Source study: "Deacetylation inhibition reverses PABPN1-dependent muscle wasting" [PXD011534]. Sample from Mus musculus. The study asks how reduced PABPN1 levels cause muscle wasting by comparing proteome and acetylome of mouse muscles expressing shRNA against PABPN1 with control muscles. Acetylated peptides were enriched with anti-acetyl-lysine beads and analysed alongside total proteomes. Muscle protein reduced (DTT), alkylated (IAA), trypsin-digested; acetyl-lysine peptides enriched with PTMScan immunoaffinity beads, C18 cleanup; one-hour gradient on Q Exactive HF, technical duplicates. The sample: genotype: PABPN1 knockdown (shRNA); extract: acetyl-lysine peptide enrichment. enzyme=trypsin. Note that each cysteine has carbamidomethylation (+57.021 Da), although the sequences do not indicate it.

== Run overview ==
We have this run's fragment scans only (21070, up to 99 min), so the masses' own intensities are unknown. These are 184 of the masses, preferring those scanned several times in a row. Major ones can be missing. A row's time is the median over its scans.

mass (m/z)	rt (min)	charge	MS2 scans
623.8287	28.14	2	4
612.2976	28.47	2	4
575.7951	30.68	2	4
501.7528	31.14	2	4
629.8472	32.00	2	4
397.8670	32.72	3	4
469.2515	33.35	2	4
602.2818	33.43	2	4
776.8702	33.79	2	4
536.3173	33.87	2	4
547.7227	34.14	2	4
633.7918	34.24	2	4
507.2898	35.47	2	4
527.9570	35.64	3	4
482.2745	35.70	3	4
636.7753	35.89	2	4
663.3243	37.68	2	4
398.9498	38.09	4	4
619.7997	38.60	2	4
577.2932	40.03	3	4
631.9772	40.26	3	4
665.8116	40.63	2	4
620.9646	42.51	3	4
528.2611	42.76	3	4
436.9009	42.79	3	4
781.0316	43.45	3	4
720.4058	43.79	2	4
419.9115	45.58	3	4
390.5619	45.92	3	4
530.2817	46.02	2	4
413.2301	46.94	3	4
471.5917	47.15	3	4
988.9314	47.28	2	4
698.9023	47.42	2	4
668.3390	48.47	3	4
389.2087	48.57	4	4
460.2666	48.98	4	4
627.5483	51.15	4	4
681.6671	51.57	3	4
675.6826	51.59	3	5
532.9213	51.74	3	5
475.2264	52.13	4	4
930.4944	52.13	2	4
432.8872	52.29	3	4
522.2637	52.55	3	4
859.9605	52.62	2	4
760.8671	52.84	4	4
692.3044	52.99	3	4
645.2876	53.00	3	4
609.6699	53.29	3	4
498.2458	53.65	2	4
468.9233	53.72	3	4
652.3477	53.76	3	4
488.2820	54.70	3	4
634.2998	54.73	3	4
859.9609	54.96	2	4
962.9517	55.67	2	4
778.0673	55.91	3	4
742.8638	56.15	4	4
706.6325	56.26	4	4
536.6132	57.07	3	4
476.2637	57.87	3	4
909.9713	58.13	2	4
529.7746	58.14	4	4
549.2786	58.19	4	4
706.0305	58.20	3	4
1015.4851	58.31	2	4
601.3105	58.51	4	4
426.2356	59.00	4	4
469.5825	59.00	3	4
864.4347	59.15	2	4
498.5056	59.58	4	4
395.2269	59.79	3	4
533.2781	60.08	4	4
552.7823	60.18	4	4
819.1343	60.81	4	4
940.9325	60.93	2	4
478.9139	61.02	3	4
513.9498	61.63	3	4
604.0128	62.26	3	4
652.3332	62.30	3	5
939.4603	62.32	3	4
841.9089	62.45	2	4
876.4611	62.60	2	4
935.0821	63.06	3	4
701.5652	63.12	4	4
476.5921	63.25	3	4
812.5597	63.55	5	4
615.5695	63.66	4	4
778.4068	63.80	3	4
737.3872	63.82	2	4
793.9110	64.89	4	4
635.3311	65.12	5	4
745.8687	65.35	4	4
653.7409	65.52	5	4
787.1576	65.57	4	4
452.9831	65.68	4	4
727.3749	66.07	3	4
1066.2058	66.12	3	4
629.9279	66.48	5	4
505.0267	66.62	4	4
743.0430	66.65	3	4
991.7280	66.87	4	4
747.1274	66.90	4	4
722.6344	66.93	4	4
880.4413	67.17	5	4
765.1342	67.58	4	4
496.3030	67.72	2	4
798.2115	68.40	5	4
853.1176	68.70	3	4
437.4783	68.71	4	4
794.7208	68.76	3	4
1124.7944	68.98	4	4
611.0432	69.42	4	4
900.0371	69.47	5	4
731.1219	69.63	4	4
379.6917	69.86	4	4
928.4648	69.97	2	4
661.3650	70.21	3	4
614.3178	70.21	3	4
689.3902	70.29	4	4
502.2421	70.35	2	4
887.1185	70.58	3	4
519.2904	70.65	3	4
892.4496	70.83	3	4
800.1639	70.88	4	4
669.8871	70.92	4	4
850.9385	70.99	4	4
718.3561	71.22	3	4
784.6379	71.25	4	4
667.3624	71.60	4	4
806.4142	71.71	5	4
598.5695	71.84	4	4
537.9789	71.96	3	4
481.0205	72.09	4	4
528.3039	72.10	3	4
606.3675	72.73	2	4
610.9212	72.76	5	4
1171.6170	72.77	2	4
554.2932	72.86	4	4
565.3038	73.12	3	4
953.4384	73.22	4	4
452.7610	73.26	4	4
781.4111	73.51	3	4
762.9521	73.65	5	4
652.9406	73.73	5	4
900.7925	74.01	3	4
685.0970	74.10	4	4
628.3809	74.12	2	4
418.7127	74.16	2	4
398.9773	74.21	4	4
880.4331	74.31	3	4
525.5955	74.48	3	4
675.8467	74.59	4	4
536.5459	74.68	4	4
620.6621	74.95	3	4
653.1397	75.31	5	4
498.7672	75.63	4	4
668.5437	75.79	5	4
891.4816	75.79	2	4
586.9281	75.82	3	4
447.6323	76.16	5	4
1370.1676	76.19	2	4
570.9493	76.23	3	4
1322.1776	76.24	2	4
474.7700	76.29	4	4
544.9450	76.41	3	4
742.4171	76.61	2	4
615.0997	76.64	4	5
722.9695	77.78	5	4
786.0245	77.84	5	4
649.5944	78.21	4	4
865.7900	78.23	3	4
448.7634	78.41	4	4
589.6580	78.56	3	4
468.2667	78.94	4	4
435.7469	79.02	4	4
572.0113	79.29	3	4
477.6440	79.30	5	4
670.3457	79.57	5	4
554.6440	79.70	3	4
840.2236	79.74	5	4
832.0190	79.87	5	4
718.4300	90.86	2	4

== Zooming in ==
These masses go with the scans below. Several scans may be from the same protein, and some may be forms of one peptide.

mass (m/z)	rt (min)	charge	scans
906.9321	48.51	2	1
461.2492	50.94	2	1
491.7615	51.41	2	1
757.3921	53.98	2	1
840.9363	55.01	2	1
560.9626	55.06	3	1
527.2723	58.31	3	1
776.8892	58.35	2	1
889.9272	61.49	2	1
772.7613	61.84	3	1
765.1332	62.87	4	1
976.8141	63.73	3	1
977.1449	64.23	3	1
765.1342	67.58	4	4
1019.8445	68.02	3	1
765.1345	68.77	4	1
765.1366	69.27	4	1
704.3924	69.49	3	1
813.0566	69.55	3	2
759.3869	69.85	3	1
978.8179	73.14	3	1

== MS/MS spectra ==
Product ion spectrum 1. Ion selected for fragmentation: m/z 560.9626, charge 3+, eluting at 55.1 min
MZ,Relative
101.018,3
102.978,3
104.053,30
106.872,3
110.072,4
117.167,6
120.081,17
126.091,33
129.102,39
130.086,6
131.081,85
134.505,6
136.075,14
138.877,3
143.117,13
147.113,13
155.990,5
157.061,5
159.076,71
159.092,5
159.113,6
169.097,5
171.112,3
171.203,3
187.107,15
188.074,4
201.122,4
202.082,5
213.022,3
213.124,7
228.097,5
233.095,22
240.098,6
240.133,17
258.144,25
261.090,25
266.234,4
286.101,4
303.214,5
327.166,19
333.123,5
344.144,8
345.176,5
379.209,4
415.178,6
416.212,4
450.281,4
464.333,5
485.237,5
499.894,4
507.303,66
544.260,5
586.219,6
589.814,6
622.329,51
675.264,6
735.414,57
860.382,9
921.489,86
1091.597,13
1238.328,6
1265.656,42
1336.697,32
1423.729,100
Peak assignments: 147.113 y1, 303.214 y2, 450.281 y3, 507.303 y4, 622.329 y5, 735.414 y6, 921.489 y7, 1091.597 y8, 589.814 y9^2+, 1265.656 y10, 1336.697 y11, 1423.729 y12, 159.076 b2, 258.144 b3, 345.176 b4, 416.212 b5, 129.102 y1-18, 130.086 y1-17, 240.133 b3-18, 327.166 b4-18, 485.237 b6-18, 131.081 a2, 159.113 int VS-28, 169.097 int VS-18, 171.112 int AV, 187.107 int VS, 120.081 immonium F, 126.091 immonium K(ac)-17, 143.117 immonium K(ac), 159.092 immonium W
Best hit: SAVSASSK[Acetyl]WLDGFRK (confidence 99%)
From: Cytochrome b-c1 complex subunit 7 (Uqcrb, Q9D855)

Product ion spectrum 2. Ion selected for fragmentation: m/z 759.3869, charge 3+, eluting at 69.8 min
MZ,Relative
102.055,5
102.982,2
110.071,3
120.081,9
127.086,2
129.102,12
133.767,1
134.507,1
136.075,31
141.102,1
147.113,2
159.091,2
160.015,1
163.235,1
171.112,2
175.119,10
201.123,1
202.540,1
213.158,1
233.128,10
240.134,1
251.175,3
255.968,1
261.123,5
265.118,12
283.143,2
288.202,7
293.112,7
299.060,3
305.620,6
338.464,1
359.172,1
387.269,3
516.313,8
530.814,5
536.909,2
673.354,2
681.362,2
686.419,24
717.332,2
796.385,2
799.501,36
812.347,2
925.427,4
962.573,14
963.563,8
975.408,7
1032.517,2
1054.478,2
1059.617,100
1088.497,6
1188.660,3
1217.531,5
Peak assignments: 175.119 y1, 288.202 y2, 387.269 y3, 516.313 y4, 686.419 y5, 799.501 y6, 962.573 y7, 1059.617 y8, 1188.660 y9, 293.112 b2, 812.347 b6, 975.408 b7, 1088.497 b8, 1217.531 b9, 265.118 a2, 213.158 int VI, 233.128 int PY-28, 261.123 int PY, 673.354 int PYLK[Acetyl]E, 102.055 immonium E, 120.081 immonium F, 136.075 immonium Y
Best hit: YEEDKFYLEPYLK[Acetyl]EVIR (confidence 99%)
From: Cytochrome b-c1 complex subunit 7 (Uqcrb, Q9D855)

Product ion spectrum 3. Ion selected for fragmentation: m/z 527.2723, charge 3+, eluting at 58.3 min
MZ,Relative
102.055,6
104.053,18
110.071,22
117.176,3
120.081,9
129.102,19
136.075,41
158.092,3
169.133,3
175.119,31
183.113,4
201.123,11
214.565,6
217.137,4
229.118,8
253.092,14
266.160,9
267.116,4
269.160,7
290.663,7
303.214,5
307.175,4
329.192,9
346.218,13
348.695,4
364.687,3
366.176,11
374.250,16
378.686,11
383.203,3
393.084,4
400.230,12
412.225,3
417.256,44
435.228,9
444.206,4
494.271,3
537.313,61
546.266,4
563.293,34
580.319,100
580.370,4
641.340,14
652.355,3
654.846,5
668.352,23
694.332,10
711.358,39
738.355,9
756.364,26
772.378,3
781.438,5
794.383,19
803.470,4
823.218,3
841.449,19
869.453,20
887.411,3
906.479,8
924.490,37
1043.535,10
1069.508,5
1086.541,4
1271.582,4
Peak assignments: 175.119 y1, 346.218 y2, 417.256 y3, 580.319 y4, 290.663 y4^2+, 711.358 y5, 1086.541 y8, 229.118 b2, 366.176 b3, 494.271 b4, 641.340 b5, 756.364 b6, 378.686 b6^2+, 869.453 b7, 435.228 b7^2+, 158.092 y1-17, 329.192 y2-17, 400.230 y3-17, 563.293 y4-17, 694.332 y5-17, 1069.508 y8-17, 738.355 b6-18, 201.123 a2, 841.449 a7, 253.092 int DH, 266.160 int HK, 104.053 immonium M, 110.071 immonium H, 120.081 immonium F, 136.075 immonium Y
Best hit: LDHKFDLMYAK[Carbamyl]R (confidence 90%)
From: Tubulin alpha-1B chain (Tuba1b, P05213) (or a close relative)

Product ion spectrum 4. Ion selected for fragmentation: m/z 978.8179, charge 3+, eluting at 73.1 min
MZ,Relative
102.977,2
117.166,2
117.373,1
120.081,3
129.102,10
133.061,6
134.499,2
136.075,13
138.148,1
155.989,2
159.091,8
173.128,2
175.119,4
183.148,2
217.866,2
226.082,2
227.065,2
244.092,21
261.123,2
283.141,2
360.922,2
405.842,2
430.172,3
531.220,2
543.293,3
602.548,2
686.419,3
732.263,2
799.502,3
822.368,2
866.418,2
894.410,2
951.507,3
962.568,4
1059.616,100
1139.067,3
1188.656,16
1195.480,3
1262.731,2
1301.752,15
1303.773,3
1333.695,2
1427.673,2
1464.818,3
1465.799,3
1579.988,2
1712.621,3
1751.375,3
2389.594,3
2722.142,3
Against scan 2, this peptide measures about 658.29 Da heavier. The peaks in common include that scan's y1, y5, y6, y7, y8 and y9.
Peak assignments: 175.119 y1, 686.419 y5, 799.502 y6, 962.568 y7, 1059.616 y8, 1188.656 y9, 1301.752 y10, 1464.818 y11, 244.092 b2, 430.172 b3, 531.220 b4, 1195.480 b9, 226.082 b2-18, 227.065 b2-17, 261.123 int PY, 120.081 immonium F, 136.075 immonium Y, 159.091 immonium W
Best hit: DQWTKYEEDKFYLEPYLK[Acetyl]EVIR (confidence 99%)
From: Cytochrome b-c1 complex subunit 7 (Uqcrb, Q9D855)

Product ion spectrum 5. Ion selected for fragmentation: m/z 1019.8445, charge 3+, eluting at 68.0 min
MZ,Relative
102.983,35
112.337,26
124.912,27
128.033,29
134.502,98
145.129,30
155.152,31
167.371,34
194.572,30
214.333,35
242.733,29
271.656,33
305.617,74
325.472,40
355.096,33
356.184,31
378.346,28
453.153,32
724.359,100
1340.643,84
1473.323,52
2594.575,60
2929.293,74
Peak assignments: 724.359 y6, 1340.643 y11
Best hit: K[Acetyl]FIWTNHKFNVSATPEQYVPYSTTR picked at isotope +1 (confidence 45%) or KFIWTNHK[Acetyl]FNVSATPEQYVPYSTTR picked at isotope +1 (confidence 10%)
From: NADH dehydrogenase [ubiquinone] 1 alpha subcomplex subunit 12 (Ndufa12, Q7TMF3), if the peptide is right

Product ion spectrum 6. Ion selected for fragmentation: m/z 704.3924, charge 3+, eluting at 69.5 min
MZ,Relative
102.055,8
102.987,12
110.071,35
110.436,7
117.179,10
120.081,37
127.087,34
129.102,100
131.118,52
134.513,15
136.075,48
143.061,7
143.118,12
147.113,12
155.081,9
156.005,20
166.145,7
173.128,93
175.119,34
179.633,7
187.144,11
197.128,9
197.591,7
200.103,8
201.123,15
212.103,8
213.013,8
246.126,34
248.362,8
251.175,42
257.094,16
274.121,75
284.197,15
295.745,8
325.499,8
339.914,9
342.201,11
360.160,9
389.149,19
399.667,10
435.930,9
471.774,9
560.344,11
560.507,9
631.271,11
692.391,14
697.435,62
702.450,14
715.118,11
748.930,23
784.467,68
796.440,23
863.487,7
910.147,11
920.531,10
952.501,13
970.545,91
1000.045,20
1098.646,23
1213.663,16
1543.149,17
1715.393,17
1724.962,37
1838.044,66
Peak assignments: 175.119 y1, 697.435 y6, 784.467 y7, 970.545 y8, 1098.646 y9, 1213.663 y10, 692.391 y11^2+, 748.930 y12^2+, 1724.962 y14, 1838.044 y15, 274.121 b2, 246.126 a2, 342.201 int LDI, 389.149 int CLD, 143.118 immonium K(ac)
Best hit: ICLDILK[Acetyl]DKWSPALQIR (confidence 98%)
From: Ubiquitin-conjugating enzyme E2 N (Ube2n, P61089)

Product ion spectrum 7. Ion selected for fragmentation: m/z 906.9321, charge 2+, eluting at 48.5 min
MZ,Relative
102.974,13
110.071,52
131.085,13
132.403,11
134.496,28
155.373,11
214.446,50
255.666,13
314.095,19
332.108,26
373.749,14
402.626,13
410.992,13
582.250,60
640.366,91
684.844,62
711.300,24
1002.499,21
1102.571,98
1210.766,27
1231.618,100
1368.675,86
Peak assignments: 1102.571 y9, 1231.618 y10, 1368.675 y11, 684.844 y11^2+, 332.108 b3, 582.250 b5, 711.300 b6, 314.095 b3-18, 110.071 immonium H
Best hit: DDTLHETEDVK[Acetyl]EAIR (confidence 90%)
From: Cytochrome b-c1 complex subunit 7 (Uqcrb, Q9D855)

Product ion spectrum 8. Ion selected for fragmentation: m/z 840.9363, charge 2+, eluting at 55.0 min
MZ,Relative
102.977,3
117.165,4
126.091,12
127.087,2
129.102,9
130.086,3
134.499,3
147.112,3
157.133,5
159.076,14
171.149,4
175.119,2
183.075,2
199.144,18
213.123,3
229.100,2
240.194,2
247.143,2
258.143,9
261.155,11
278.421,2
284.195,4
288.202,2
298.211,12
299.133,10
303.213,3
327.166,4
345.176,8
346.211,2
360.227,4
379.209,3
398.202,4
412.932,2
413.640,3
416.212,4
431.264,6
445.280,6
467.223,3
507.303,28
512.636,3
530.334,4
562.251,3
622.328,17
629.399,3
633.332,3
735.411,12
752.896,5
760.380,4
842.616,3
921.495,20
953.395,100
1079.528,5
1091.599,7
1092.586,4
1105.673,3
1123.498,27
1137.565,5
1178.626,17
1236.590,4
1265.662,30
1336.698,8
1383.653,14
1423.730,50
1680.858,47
The same neutral mass as scan 1, in a different charge state and at about the same time. Shared peaks include that scan's y4, y5, y6, y7, y8, y10, y11 and y12.
Peak assignments: 147.112 y1, 303.213 y2, 507.303 y4, 622.328 y5, 735.411 y6, 921.495 y7, 1091.599 y8, 1178.626 y9, 1265.662 y10, 633.332 y10^2+, 1336.698 y11, 1423.730 y12, 159.076 b2, 258.143 b3, 345.176 b4, 416.212 b5, 760.380 b8, 129.102 y1-18, 130.086 y1-17, 752.896 y13-18^2+, 327.166 b4-18, 398.202 b5-18, 1680.858 p, 126.091 immonium K(ac)-17
Best hit: SAVSASSK[Acetyl]WLDGFRK (confidence 99%)
From: Cytochrome b-c1 complex subunit 7 (Uqcrb, Q9D855)

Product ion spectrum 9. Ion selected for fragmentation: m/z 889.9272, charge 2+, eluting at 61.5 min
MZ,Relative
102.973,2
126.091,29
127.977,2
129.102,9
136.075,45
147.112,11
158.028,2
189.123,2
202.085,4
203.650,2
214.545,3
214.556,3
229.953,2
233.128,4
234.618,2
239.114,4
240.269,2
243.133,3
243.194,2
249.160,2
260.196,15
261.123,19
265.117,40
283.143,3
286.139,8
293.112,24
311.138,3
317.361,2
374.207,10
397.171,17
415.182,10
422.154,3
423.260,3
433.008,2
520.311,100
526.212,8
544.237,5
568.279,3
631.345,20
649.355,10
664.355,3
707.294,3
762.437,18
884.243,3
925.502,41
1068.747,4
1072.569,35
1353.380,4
Peak assignments: 147.112 y1, 260.196 y2, 423.260 y3, 520.311 y4, 649.355 y5, 762.437 y6, 925.502 y7, 1072.569 y8, 293.112 b2, 422.154 b3, 129.102 y1-18, 631.345 y5-18, 265.117 a2, 233.128 int PY-28, 243.133 int LE, 261.123 int PY, 283.143 int FY-28, 286.139 int DK[Acetyl], 311.138 int FY, 374.207 int PYL, 397.171 int EDK[Acetyl]-18, 415.182 int EDK[Acetyl], 126.091 immonium K(ac)-17, 136.075 immonium Y
Best hit: YEEDK[Acetyl]FYLEPYLK (confidence 99%)
From: Cytochrome b-c1 complex subunit 7 (Uqcrb, Q9D855)

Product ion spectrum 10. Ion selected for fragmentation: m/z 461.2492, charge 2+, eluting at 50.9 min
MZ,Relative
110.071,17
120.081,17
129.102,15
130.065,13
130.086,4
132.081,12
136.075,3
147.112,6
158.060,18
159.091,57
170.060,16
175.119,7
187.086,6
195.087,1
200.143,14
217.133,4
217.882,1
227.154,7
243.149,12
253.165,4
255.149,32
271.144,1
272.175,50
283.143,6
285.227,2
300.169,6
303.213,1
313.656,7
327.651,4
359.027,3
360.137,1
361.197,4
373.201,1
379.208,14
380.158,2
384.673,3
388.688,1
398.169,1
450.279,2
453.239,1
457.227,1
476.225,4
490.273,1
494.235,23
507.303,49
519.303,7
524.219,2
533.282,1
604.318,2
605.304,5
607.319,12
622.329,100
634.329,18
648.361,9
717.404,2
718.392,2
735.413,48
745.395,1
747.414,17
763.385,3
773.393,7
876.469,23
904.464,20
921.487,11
Compared with scan 8, this peptide measures about 759.37 Da lighter. The peaks in common include that scan's y1, y2, y4, y5 and y6.
Peak assignments: 147.112 y1, 303.213 y2, 450.279 y3, 507.303 y4, 622.329 y5, 735.413 y6, 300.169 b2, 129.102 y1-18, 130.086 y1-17, 490.273 y4-17, 604.318 y5-18, 605.304 y5-17, 717.404 y6-18, 718.392 y6-17, 272.175 a2, 921.487 p, 361.197 int GFR, 476.225 int DGFR, 120.081 immonium F, 159.091 immonium W
Best hit: WLDGFRK (confidence 99%)
From: Cytochrome b-c1 complex subunit 7 (Uqcrb, Q9D855)

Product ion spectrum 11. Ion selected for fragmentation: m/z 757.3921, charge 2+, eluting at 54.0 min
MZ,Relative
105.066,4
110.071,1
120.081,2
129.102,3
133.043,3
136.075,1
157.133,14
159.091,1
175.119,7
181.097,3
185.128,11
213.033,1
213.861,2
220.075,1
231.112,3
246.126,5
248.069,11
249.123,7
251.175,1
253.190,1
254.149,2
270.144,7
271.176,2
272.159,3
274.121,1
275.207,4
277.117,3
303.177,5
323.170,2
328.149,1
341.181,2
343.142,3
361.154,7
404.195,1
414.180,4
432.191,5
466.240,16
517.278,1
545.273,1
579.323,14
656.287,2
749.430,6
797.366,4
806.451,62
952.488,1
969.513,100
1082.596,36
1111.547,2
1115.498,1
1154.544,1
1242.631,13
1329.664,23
Peak assignments: 175.119 y1, 303.177 y2, 466.240 y3, 579.323 y4, 749.430 y5, 806.451 y6, 969.513 y7, 1082.596 y8, 1242.631 y9, 1329.664 y10, 185.128 b2, 272.159 b3, 432.191 b4, 545.273 b5, 952.488 y7-17, 254.149 b3-18, 414.180 b4-18, 157.133 a2, 404.195 a4, 517.278 a5, 220.075 int SC-28, 246.126 int CL-28, 248.069 int SC, 274.121 int CL, 343.142 int LSC-18, 361.154 int LSC, 133.043 immonium C(cam), 136.075 immonium Y
Best hit: ALSCLYGK[Acetyl]IYQR (confidence 99%)
From: Kynurenine--oxoglutarate transaminase 3 (Kyat3, Q71RI9)

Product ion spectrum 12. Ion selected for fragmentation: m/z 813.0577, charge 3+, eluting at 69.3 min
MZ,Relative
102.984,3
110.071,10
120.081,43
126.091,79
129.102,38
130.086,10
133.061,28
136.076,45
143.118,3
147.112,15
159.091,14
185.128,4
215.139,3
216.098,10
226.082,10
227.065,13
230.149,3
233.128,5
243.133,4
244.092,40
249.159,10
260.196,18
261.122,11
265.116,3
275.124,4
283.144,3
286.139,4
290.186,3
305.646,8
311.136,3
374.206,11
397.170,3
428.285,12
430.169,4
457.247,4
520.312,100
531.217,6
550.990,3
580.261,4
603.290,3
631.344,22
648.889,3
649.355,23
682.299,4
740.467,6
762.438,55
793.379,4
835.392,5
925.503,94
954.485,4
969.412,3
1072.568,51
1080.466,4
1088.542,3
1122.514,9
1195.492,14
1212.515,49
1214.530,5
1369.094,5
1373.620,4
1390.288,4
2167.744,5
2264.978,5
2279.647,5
Relative to scan 4, this peptide measures about 497.28 Da lighter. Shared peaks include that scan's b2, b3, b4 and b9.
Peak assignments: 147.112 y1, 260.196 y2, 520.312 y4, 649.355 y5, 762.438 y6, 925.503 y7, 1072.568 y8, 244.092 b2, 430.169 b3, 531.217 b4, 1080.466 b8, 1195.492 b9, 129.102 y1-18, 130.086 y1-17, 631.344 y5-18, 1088.542 y16-18^2+, 226.082 b2-18, 227.065 b2-17, 216.098 a2, 215.139 int LE-28, 230.149 int TK, 233.128 int PY-28, 243.133 int LE, 261.122 int PY, 283.144 int FY-28, 286.139 int DK[Acetyl], 311.136 int FY, 374.206 int PYL, 120.081 immonium F, 126.091 immonium K(ac)-17, 136.076 immonium Y, 143.118 immonium K(ac), 159.091 immonium W
Best hit: DQWTKYEEDK[Acetyl]FYLEPYLK (confidence 99%)
From: Cytochrome b-c1 complex subunit 7 (Uqcrb, Q9D855)

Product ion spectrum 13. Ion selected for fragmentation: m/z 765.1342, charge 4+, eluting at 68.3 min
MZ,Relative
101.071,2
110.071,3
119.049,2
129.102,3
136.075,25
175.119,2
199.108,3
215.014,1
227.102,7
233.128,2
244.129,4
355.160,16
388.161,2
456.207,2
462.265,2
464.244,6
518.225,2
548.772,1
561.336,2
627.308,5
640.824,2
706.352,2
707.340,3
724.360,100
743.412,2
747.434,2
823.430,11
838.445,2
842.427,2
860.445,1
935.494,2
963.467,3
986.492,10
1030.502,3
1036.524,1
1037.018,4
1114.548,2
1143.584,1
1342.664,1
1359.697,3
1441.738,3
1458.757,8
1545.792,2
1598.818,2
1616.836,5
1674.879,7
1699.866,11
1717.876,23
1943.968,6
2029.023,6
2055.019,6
Peak assignments: 175.119 y1, 464.244 y4, 627.308 y5, 724.360 y6, 823.430 y7, 986.492 y8, 1114.548 y9, 1359.697 b10, 1458.757 b11, 1545.792 b12, 1616.836 b13, 1717.876 b14, 1943.968 b16, 1036.524 b17^2+, 706.352 y6-18, 707.340 y6-17, 548.772 y9-18^2+, 1342.664 b10-17, 1441.738 b11-17, 1598.818 b13-18, 1699.866 b14-18, 2055.019 b17-17, 199.108 int TP, 227.102 int PE, 355.160 int PEQ, 456.207 int TPEQ, 518.225 int PEQY, 101.071 immonium Q, 110.071 immonium H, 136.075 immonium Y
Best hit: KFIWTNHK[Carbamyl]FNVSATPEQYVPYSTTR (confidence 80%)
From: NADH dehydrogenase [ubiquinone] 1 alpha subcomplex subunit 12 (Ndufa12, Q7TMF3), if the peptide is right

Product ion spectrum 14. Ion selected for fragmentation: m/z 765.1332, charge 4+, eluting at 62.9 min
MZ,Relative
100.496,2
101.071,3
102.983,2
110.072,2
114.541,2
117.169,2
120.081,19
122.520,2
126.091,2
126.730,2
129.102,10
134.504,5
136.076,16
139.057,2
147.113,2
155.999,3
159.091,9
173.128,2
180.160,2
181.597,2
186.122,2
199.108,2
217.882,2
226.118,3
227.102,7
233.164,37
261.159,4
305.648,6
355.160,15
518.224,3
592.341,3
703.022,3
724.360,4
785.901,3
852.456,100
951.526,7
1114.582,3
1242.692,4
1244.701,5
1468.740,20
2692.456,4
Peak assignments: 147.113 y1, 592.341 y5, 852.456 y7, 951.526 y8, 1114.582 y9, 1468.740 y12, 261.159 b2, 129.102 y1-18, 233.164 a2, 199.108 int TP, 227.102 int PE, 355.160 int PEQ, 518.224 int PEQY, 101.071 immonium Q, 110.072 immonium H, 120.081 immonium F, 126.091 immonium K(ac)-17, 136.076 immonium Y, 159.091 immonium W
Best hit: FIWTNHK[Acetyl]FNVSATPEQYVPYSTTRK picked at isotope +1 (confidence 50%) or FIWTNHK[Acetyl]FN[Deamidated]VSATPEQYVPYSTTRK (confidence 20%) or FIWTN[Deamidated]HK[Acetyl]FNVSATPEQYVPYSTTRK (confidence 20%)
From: NADH dehydrogenase [ubiquinone] 1 alpha subcomplex subunit 12 (Ndufa12, Q7TMF3)

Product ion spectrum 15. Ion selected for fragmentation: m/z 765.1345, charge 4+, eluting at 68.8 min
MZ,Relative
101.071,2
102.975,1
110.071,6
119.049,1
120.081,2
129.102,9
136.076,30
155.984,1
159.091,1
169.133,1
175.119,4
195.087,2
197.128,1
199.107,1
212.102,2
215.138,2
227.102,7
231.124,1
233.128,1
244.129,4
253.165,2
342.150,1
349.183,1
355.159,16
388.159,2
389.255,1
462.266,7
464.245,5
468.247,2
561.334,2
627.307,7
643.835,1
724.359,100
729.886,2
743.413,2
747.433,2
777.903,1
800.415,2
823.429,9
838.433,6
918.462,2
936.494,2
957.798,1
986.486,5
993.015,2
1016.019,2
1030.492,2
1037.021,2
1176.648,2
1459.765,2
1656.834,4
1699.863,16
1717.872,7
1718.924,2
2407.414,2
Peak assignments: 175.119 y1, 464.245 y4, 627.307 y5, 724.359 y6, 823.429 y7, 986.486 y8, 389.255 b3, 729.886 b11^2+, 1717.872 b14, 1699.863 b14-18, 169.133 int VP-28, 197.128 int VP, 199.107 int TP, 227.102 int PE, 355.159 int PEQ, 101.071 immonium Q, 110.071 immonium H, 120.081 immonium F, 136.076 immonium Y, 159.091 immonium W
Best hit: KFIWTNHK[Acetyl]FN[Deamidated]VSATPEQYVPYSTTR (confidence 40%) or KFIWTN[Deamidated]HK[Acetyl]FNVSATPEQYVPYSTTR (confidence 40%)
From: NADH dehydrogenase [ubiquinone] 1 alpha subcomplex subunit 12 (Ndufa12, Q7TMF3)

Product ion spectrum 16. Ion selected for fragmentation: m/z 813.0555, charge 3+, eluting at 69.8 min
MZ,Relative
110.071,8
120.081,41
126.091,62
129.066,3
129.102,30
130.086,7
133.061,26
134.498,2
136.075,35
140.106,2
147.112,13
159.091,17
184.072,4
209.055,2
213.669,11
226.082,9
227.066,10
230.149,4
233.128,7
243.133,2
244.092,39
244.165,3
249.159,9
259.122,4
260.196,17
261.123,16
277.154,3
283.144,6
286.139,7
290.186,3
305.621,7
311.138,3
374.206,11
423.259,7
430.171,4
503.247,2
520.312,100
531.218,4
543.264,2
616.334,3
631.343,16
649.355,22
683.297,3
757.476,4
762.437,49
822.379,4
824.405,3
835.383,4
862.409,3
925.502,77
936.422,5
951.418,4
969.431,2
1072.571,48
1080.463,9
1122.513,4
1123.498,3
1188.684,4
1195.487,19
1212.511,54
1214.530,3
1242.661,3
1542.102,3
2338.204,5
The same precursor as scan 12 and at about the same time. The peaks in common include scan 12's b9, y1, y2, y4, y5, y6, y7 and y8.
Peak assignments: 147.112 y1, 260.196 y2, 423.259 y3, 520.312 y4, 649.355 y5, 762.437 y6, 925.502 y7, 1072.571 y8, 244.092 b2, 430.171 b3, 531.218 b4, 822.379 b6, 951.418 b7, 1080.463 b8, 1195.487 b9, 683.297 b10^2+, 129.102 y1-18, 130.086 y1-17, 631.343 y5-18, 226.082 b2-18, 227.066 b2-17, 230.149 int TK, 233.128 int PY-28, 243.133 int LE, 249.159 int YL-28, 261.123 int PY, 277.154 int YL, 283.144 int FY-28, 286.139 int DK[Acetyl], 311.138 int FY, 374.206 int PYL, 503.247 int YLEP, 120.081 immonium F, 126.091 immonium K(ac)-17, 136.075 immonium Y, 159.091 immonium W
Best hit: DQWTKYEEDK[Acetyl]FYLEPYLK (confidence 99%)
From: Cytochrome b-c1 complex subunit 7 (Uqcrb, Q9D855)

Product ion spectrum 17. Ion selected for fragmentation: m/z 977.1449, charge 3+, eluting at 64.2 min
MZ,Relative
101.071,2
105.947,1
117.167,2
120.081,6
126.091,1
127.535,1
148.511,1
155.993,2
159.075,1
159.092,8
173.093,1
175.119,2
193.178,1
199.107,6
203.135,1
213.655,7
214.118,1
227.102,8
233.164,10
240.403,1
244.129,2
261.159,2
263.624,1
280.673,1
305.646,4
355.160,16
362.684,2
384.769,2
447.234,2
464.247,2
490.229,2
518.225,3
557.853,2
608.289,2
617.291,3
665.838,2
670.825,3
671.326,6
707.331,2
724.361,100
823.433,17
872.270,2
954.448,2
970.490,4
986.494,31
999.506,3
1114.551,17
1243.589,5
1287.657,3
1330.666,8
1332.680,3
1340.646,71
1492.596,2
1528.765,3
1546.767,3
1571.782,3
Peak assignments: 175.119 y1, 464.247 y4, 724.361 y6, 362.684 y6^2+, 823.433 y7, 986.494 y8, 1114.551 y9, 1243.589 y10, 1340.646 y11, 670.825 y11^2+, 261.159 b2, 447.234 b3, 970.490 b7, 1330.666 b10, 665.838 b10^2+, 305.646 y5-17^2+, 707.331 y6-17, 1571.782 b13-18, 233.164 a2, 159.075 int SA, 173.093 int AT, 199.107 int TP, 214.118 int NV, 227.102 int PE, 355.160 int PEQ, 518.225 int PEQY, 617.291 int PEQYV, 101.071 immonium Q, 120.081 immonium F, 126.091 immonium K(ac)-17, 159.092 immonium W
Best hit: FIWTN[Deamidated]HK[Acetyl]FNVSATPEQYVPYSTTR (confidence 70%) or FIWTNHK[Acetyl]FN[Deamidated]VSATPEQYVPYSTTR (confidence 20%)
From: NADH dehydrogenase [ubiquinone] 1 alpha subcomplex subunit 12 (Ndufa12, Q7TMF3)

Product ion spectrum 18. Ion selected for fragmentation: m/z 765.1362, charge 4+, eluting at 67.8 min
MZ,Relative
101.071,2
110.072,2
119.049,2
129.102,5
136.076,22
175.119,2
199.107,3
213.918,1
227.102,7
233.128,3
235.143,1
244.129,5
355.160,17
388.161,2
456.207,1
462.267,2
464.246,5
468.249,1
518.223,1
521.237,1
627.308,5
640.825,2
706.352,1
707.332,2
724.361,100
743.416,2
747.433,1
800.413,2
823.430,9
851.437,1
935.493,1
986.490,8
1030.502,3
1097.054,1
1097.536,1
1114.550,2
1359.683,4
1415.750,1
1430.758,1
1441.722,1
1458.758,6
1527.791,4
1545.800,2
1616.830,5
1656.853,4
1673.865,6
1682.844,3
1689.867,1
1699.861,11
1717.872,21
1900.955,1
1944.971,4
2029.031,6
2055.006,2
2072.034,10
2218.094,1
Peak assignments: 175.119 y1, 464.246 y4, 627.308 y5, 724.361 y6, 823.430 y7, 986.490 y8, 1114.550 y9, 1359.683 b10, 1458.758 b11, 1545.800 b12, 1616.830 b13, 1717.872 b14, 2072.034 b17, 706.352 y6-18, 707.332 y6-17, 1097.536 y9-17, 1527.791 b12-18, 800.413 b13-17^2+, 1699.861 b14-18, 2055.006 b17-17, 1430.758 a11, 199.107 int TP, 227.102 int PE, 355.160 int PEQ, 456.207 int TPEQ, 518.223 int PEQY, 101.071 immonium Q, 110.072 immonium H, 136.076 immonium Y
Best hit: KFIWTNHK[Carbamyl]FNVSATPEQYVPYSTTR (confidence 80%)
From: NADH dehydrogenase [ubiquinone] 1 alpha subcomplex subunit 12 (Ndufa12, Q7TMF3), if the peptide is right

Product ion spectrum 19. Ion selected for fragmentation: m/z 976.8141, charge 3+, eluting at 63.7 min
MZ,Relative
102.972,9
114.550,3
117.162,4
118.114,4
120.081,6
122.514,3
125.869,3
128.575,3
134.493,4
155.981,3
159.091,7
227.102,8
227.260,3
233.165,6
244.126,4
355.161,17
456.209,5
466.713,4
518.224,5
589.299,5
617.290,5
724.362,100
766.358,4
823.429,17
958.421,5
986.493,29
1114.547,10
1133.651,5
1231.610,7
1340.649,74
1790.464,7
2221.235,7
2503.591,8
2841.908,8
Peak assignments: 724.362 y6, 823.429 y7, 986.493 y8, 1114.547 y9, 1340.649 y11, 233.165 a2, 227.102 int PE, 355.161 int PEQ, 456.209 int TPEQ, 518.224 int PEQY, 617.290 int PEQYV, 120.081 immonium F, 159.091 immonium W
Best hit: FIWTNHK[Acetyl]FNVSATPEQYVPYSTTR (confidence 60%)
From: NADH dehydrogenase [ubiquinone] 1 alpha subcomplex subunit 12 (Ndufa12, Q7TMF3), if the peptide is right

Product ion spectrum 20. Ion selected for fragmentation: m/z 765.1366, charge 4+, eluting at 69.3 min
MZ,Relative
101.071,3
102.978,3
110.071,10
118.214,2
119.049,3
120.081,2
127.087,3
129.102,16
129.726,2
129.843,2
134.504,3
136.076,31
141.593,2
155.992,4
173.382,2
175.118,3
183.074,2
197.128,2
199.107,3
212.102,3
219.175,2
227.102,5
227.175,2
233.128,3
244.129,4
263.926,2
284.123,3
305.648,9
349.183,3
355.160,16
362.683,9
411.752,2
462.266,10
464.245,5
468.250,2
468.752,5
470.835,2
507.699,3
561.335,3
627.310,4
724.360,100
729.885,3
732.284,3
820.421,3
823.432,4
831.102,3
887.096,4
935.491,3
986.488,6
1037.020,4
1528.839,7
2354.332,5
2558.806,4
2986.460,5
Peak assignments: 175.118 y1, 464.245 y4, 627.310 y5, 724.360 y6, 362.683 y6^2+, 823.432 y7, 986.488 y8, 305.648 y5-17^2+, 197.128 int VP, 199.107 int TP, 227.102 int PE, 355.160 int PEQ, 101.071 immonium Q, 110.071 immonium H, 120.081 immonium F, 136.076 immonium Y
Best hit: KFIWTNHK[Acetyl]FNVSATPEQYVPYSTTR picked at isotope +1 (confidence 60%) or K[Acetyl]FIWTNHKFNVSATPEQYVPYSTTR picked at isotope +1 (confidence 15%) or KFIWTNHK[Acetyl]FN[Deamidated]VSATPEQYVPYSTTR (confidence 5%) or KFIWTN[Deamidated]HK[Acetyl]FNVSATPEQYVPYSTTR (confidence 5%)
From: NADH dehydrogenase [ubiquinone] 1 alpha subcomplex subunit 12 (Ndufa12, Q7TMF3)

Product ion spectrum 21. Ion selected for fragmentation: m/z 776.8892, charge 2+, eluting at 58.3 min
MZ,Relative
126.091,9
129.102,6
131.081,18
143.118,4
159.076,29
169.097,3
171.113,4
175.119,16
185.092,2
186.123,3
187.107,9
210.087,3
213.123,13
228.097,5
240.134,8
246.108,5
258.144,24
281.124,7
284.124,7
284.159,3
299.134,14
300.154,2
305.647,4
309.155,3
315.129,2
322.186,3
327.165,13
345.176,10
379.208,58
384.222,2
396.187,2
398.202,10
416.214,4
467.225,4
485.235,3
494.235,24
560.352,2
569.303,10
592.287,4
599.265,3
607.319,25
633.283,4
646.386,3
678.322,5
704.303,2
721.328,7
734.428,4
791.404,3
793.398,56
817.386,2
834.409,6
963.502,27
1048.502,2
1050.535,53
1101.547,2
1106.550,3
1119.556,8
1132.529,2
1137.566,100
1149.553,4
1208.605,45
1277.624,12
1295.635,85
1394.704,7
Against scan 8, this peptide measures about 128.09 Da lighter. Recurring here: that scan's b2, b3, b4 and b5. Moved by the same mass: that scan's y2 to 175.119 (y1 here), y4 to 379.208 (y3 here), y5 to 494.235 (y4 here), y6 to 607.319 (y5 here), y7 to 793.398 (y6 here).
Peak assignments: 175.119 y1, 322.186 y2, 379.208 y3, 494.235 y4, 607.319 y5, 793.398 y6, 963.502 y7, 1050.535 y8, 1137.566 y9, 1208.605 y10, 1295.635 y11, 1394.704 y12, 159.076 b2, 258.144 b3, 345.176 b4, 416.214 b5, 1119.556 y9-18, 1277.624 y11-18, 240.134 b3-18, 327.165 b4-18, 398.202 b5-18, 485.235 b6-18, 131.081 a2, 169.097 int VS-18, 171.113 int AV, 187.107 int VS, 228.097 int SAS-18, 246.108 int SAS, 126.091 immonium K(ac)-17, 143.118 immonium K(ac)
Best hit: SAVSASSK[Acetyl]WLDGFR (confidence 99%)
From: Cytochrome b-c1 complex subunit 7 (Uqcrb, Q9D855)

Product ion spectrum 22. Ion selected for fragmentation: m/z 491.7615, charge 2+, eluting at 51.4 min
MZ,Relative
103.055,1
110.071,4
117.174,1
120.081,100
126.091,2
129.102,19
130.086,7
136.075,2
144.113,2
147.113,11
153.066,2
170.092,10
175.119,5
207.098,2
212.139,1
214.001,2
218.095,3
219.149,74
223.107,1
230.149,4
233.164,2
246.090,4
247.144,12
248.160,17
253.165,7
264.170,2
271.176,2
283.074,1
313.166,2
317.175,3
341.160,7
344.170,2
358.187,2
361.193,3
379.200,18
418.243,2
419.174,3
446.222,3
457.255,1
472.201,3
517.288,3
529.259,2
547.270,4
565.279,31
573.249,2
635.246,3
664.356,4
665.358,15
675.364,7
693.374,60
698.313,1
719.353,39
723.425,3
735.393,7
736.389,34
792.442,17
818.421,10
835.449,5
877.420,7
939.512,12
Peak assignments: 147.113 y1, 248.160 y2, 379.200 y3, 565.279 y4, 835.449 y6, 247.144 b2, 418.243 b3, 129.102 y1-18, 130.086 y1-17, 230.149 y2-18, 361.193 y3-18, 547.270 y4-18, 719.353 y5-17, 818.421 y6-17, 219.149 a2, 271.176 int VK[Carbamyl], 358.187 int K[Carbamyl]W, 419.174 int WMT, 457.255 int VK[Carbamyl]W, 120.081 immonium F
Best hit: FVK[Carbamyl]WMTK (confidence 90%)
From: Kynurenine--oxoglutarate transaminase 3 (Kyat3, Q71RI9)

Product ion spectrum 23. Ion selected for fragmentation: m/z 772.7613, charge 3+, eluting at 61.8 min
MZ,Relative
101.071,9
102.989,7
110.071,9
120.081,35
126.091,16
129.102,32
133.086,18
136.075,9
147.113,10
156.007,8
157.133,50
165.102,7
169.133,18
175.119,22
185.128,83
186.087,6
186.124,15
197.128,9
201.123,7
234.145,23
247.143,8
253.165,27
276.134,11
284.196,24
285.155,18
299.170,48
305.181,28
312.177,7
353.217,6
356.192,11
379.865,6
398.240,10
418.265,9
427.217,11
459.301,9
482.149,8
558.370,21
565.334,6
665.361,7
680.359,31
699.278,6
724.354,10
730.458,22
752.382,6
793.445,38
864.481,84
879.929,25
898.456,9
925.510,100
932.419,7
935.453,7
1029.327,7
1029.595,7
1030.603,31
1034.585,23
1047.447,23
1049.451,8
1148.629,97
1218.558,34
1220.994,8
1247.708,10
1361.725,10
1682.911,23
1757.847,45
Peak assignments: nothing assigned
Best hit: no reliable match

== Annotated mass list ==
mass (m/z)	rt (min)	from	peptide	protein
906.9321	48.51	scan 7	DDTLHETEDVK[Acetyl]EAIR	Uqcrb
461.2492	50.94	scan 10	WLDGFRK	Uqcrb
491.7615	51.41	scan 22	FVK[Carbamyl]WMTK	Kyat3
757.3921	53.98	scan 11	ALSCLYGK[Acetyl]IYQR	Kyat3
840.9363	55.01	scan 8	SAVSASSK[Acetyl]WLDGFRK	Uqcrb
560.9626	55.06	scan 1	SAVSASSK[Acetyl]WLDGFRK	Uqcrb
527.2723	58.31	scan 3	LDHKFDLMYAK[Carbamyl]R	Tuba1b (or a close relative)
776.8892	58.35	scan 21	SAVSASSK[Acetyl]WLDGFR	Uqcrb
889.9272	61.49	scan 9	YEEDK[Acetyl]FYLEPYLK	Uqcrb
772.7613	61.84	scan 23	unlabelled	-
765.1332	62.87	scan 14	FIWTNHK[Acetyl]FNVSATPEQYVPYSTTRK picked at isotope +1 (uncertain)	Ndufa12
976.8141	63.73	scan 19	FIWTNHK[Acetyl]FNVSATPEQYVPYSTTR (uncertain)	Ndufa12, if the peptide is right
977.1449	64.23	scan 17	FIWTN[Deamidated]HK[Acetyl]FNVSATPEQYVPYSTTR (uncertain)	Ndufa12
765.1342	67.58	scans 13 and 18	KFIWTNHK[Carbamyl]FNVSATPEQYVPYSTTR (uncertain)	Ndufa12, if the peptide is right
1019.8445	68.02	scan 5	K[Acetyl]FIWTNHKFNVSATPEQYVPYSTTR picked at isotope +1 (only a guess)	Ndufa12, if the peptide is right
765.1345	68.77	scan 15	KFIWTNHK[Acetyl]FN[Deamidated]VSATPEQYVPYSTTR (uncertain)	Ndufa12
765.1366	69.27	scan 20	KFIWTNHK[Acetyl]FNVSATPEQYVPYSTTR picked at isotope +1 (modification uncertain)	Ndufa12
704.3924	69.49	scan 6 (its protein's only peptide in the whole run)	ICLDILK[Acetyl]DKWSPALQIR	Ube2n (rests on one peptide)
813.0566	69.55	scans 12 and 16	DQWTKYEEDK[Acetyl]FYLEPYLK	Uqcrb
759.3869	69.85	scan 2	YEEDKFYLEPYLK[Acetyl]EVIR	Uqcrb
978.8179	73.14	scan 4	DQWTKYEEDKFYLEPYLK[Acetyl]EVIR	Uqcrb

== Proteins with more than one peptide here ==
- Scans 1, 2, 4, 7, 8, 9, 10, 12, 16 and 21: 8 peptides of Cytochrome b-c1 complex subunit 7 (Uqcrb, Q9D855). These scans cover residues 5-19, 35-49 and 79-100 of its 111 residues.
- Scans 11 and 22: 2 peptides of Kynurenine--oxoglutarate transaminase 3 (Kyat3, Q71RI9). These scans cover residues 110-121 and 398-404 of its 455 residues.
- Scans 14, 15, 17 and 20: 3 peptides of NADH dehydrogenase [ubiquinone] 1 alpha subcomplex subunit 12 (Ndufa12, Q7TMF3). These scans cover residues 107-132 of its 145 residues. Scans 5, 13, 18 and 19 may belong here too.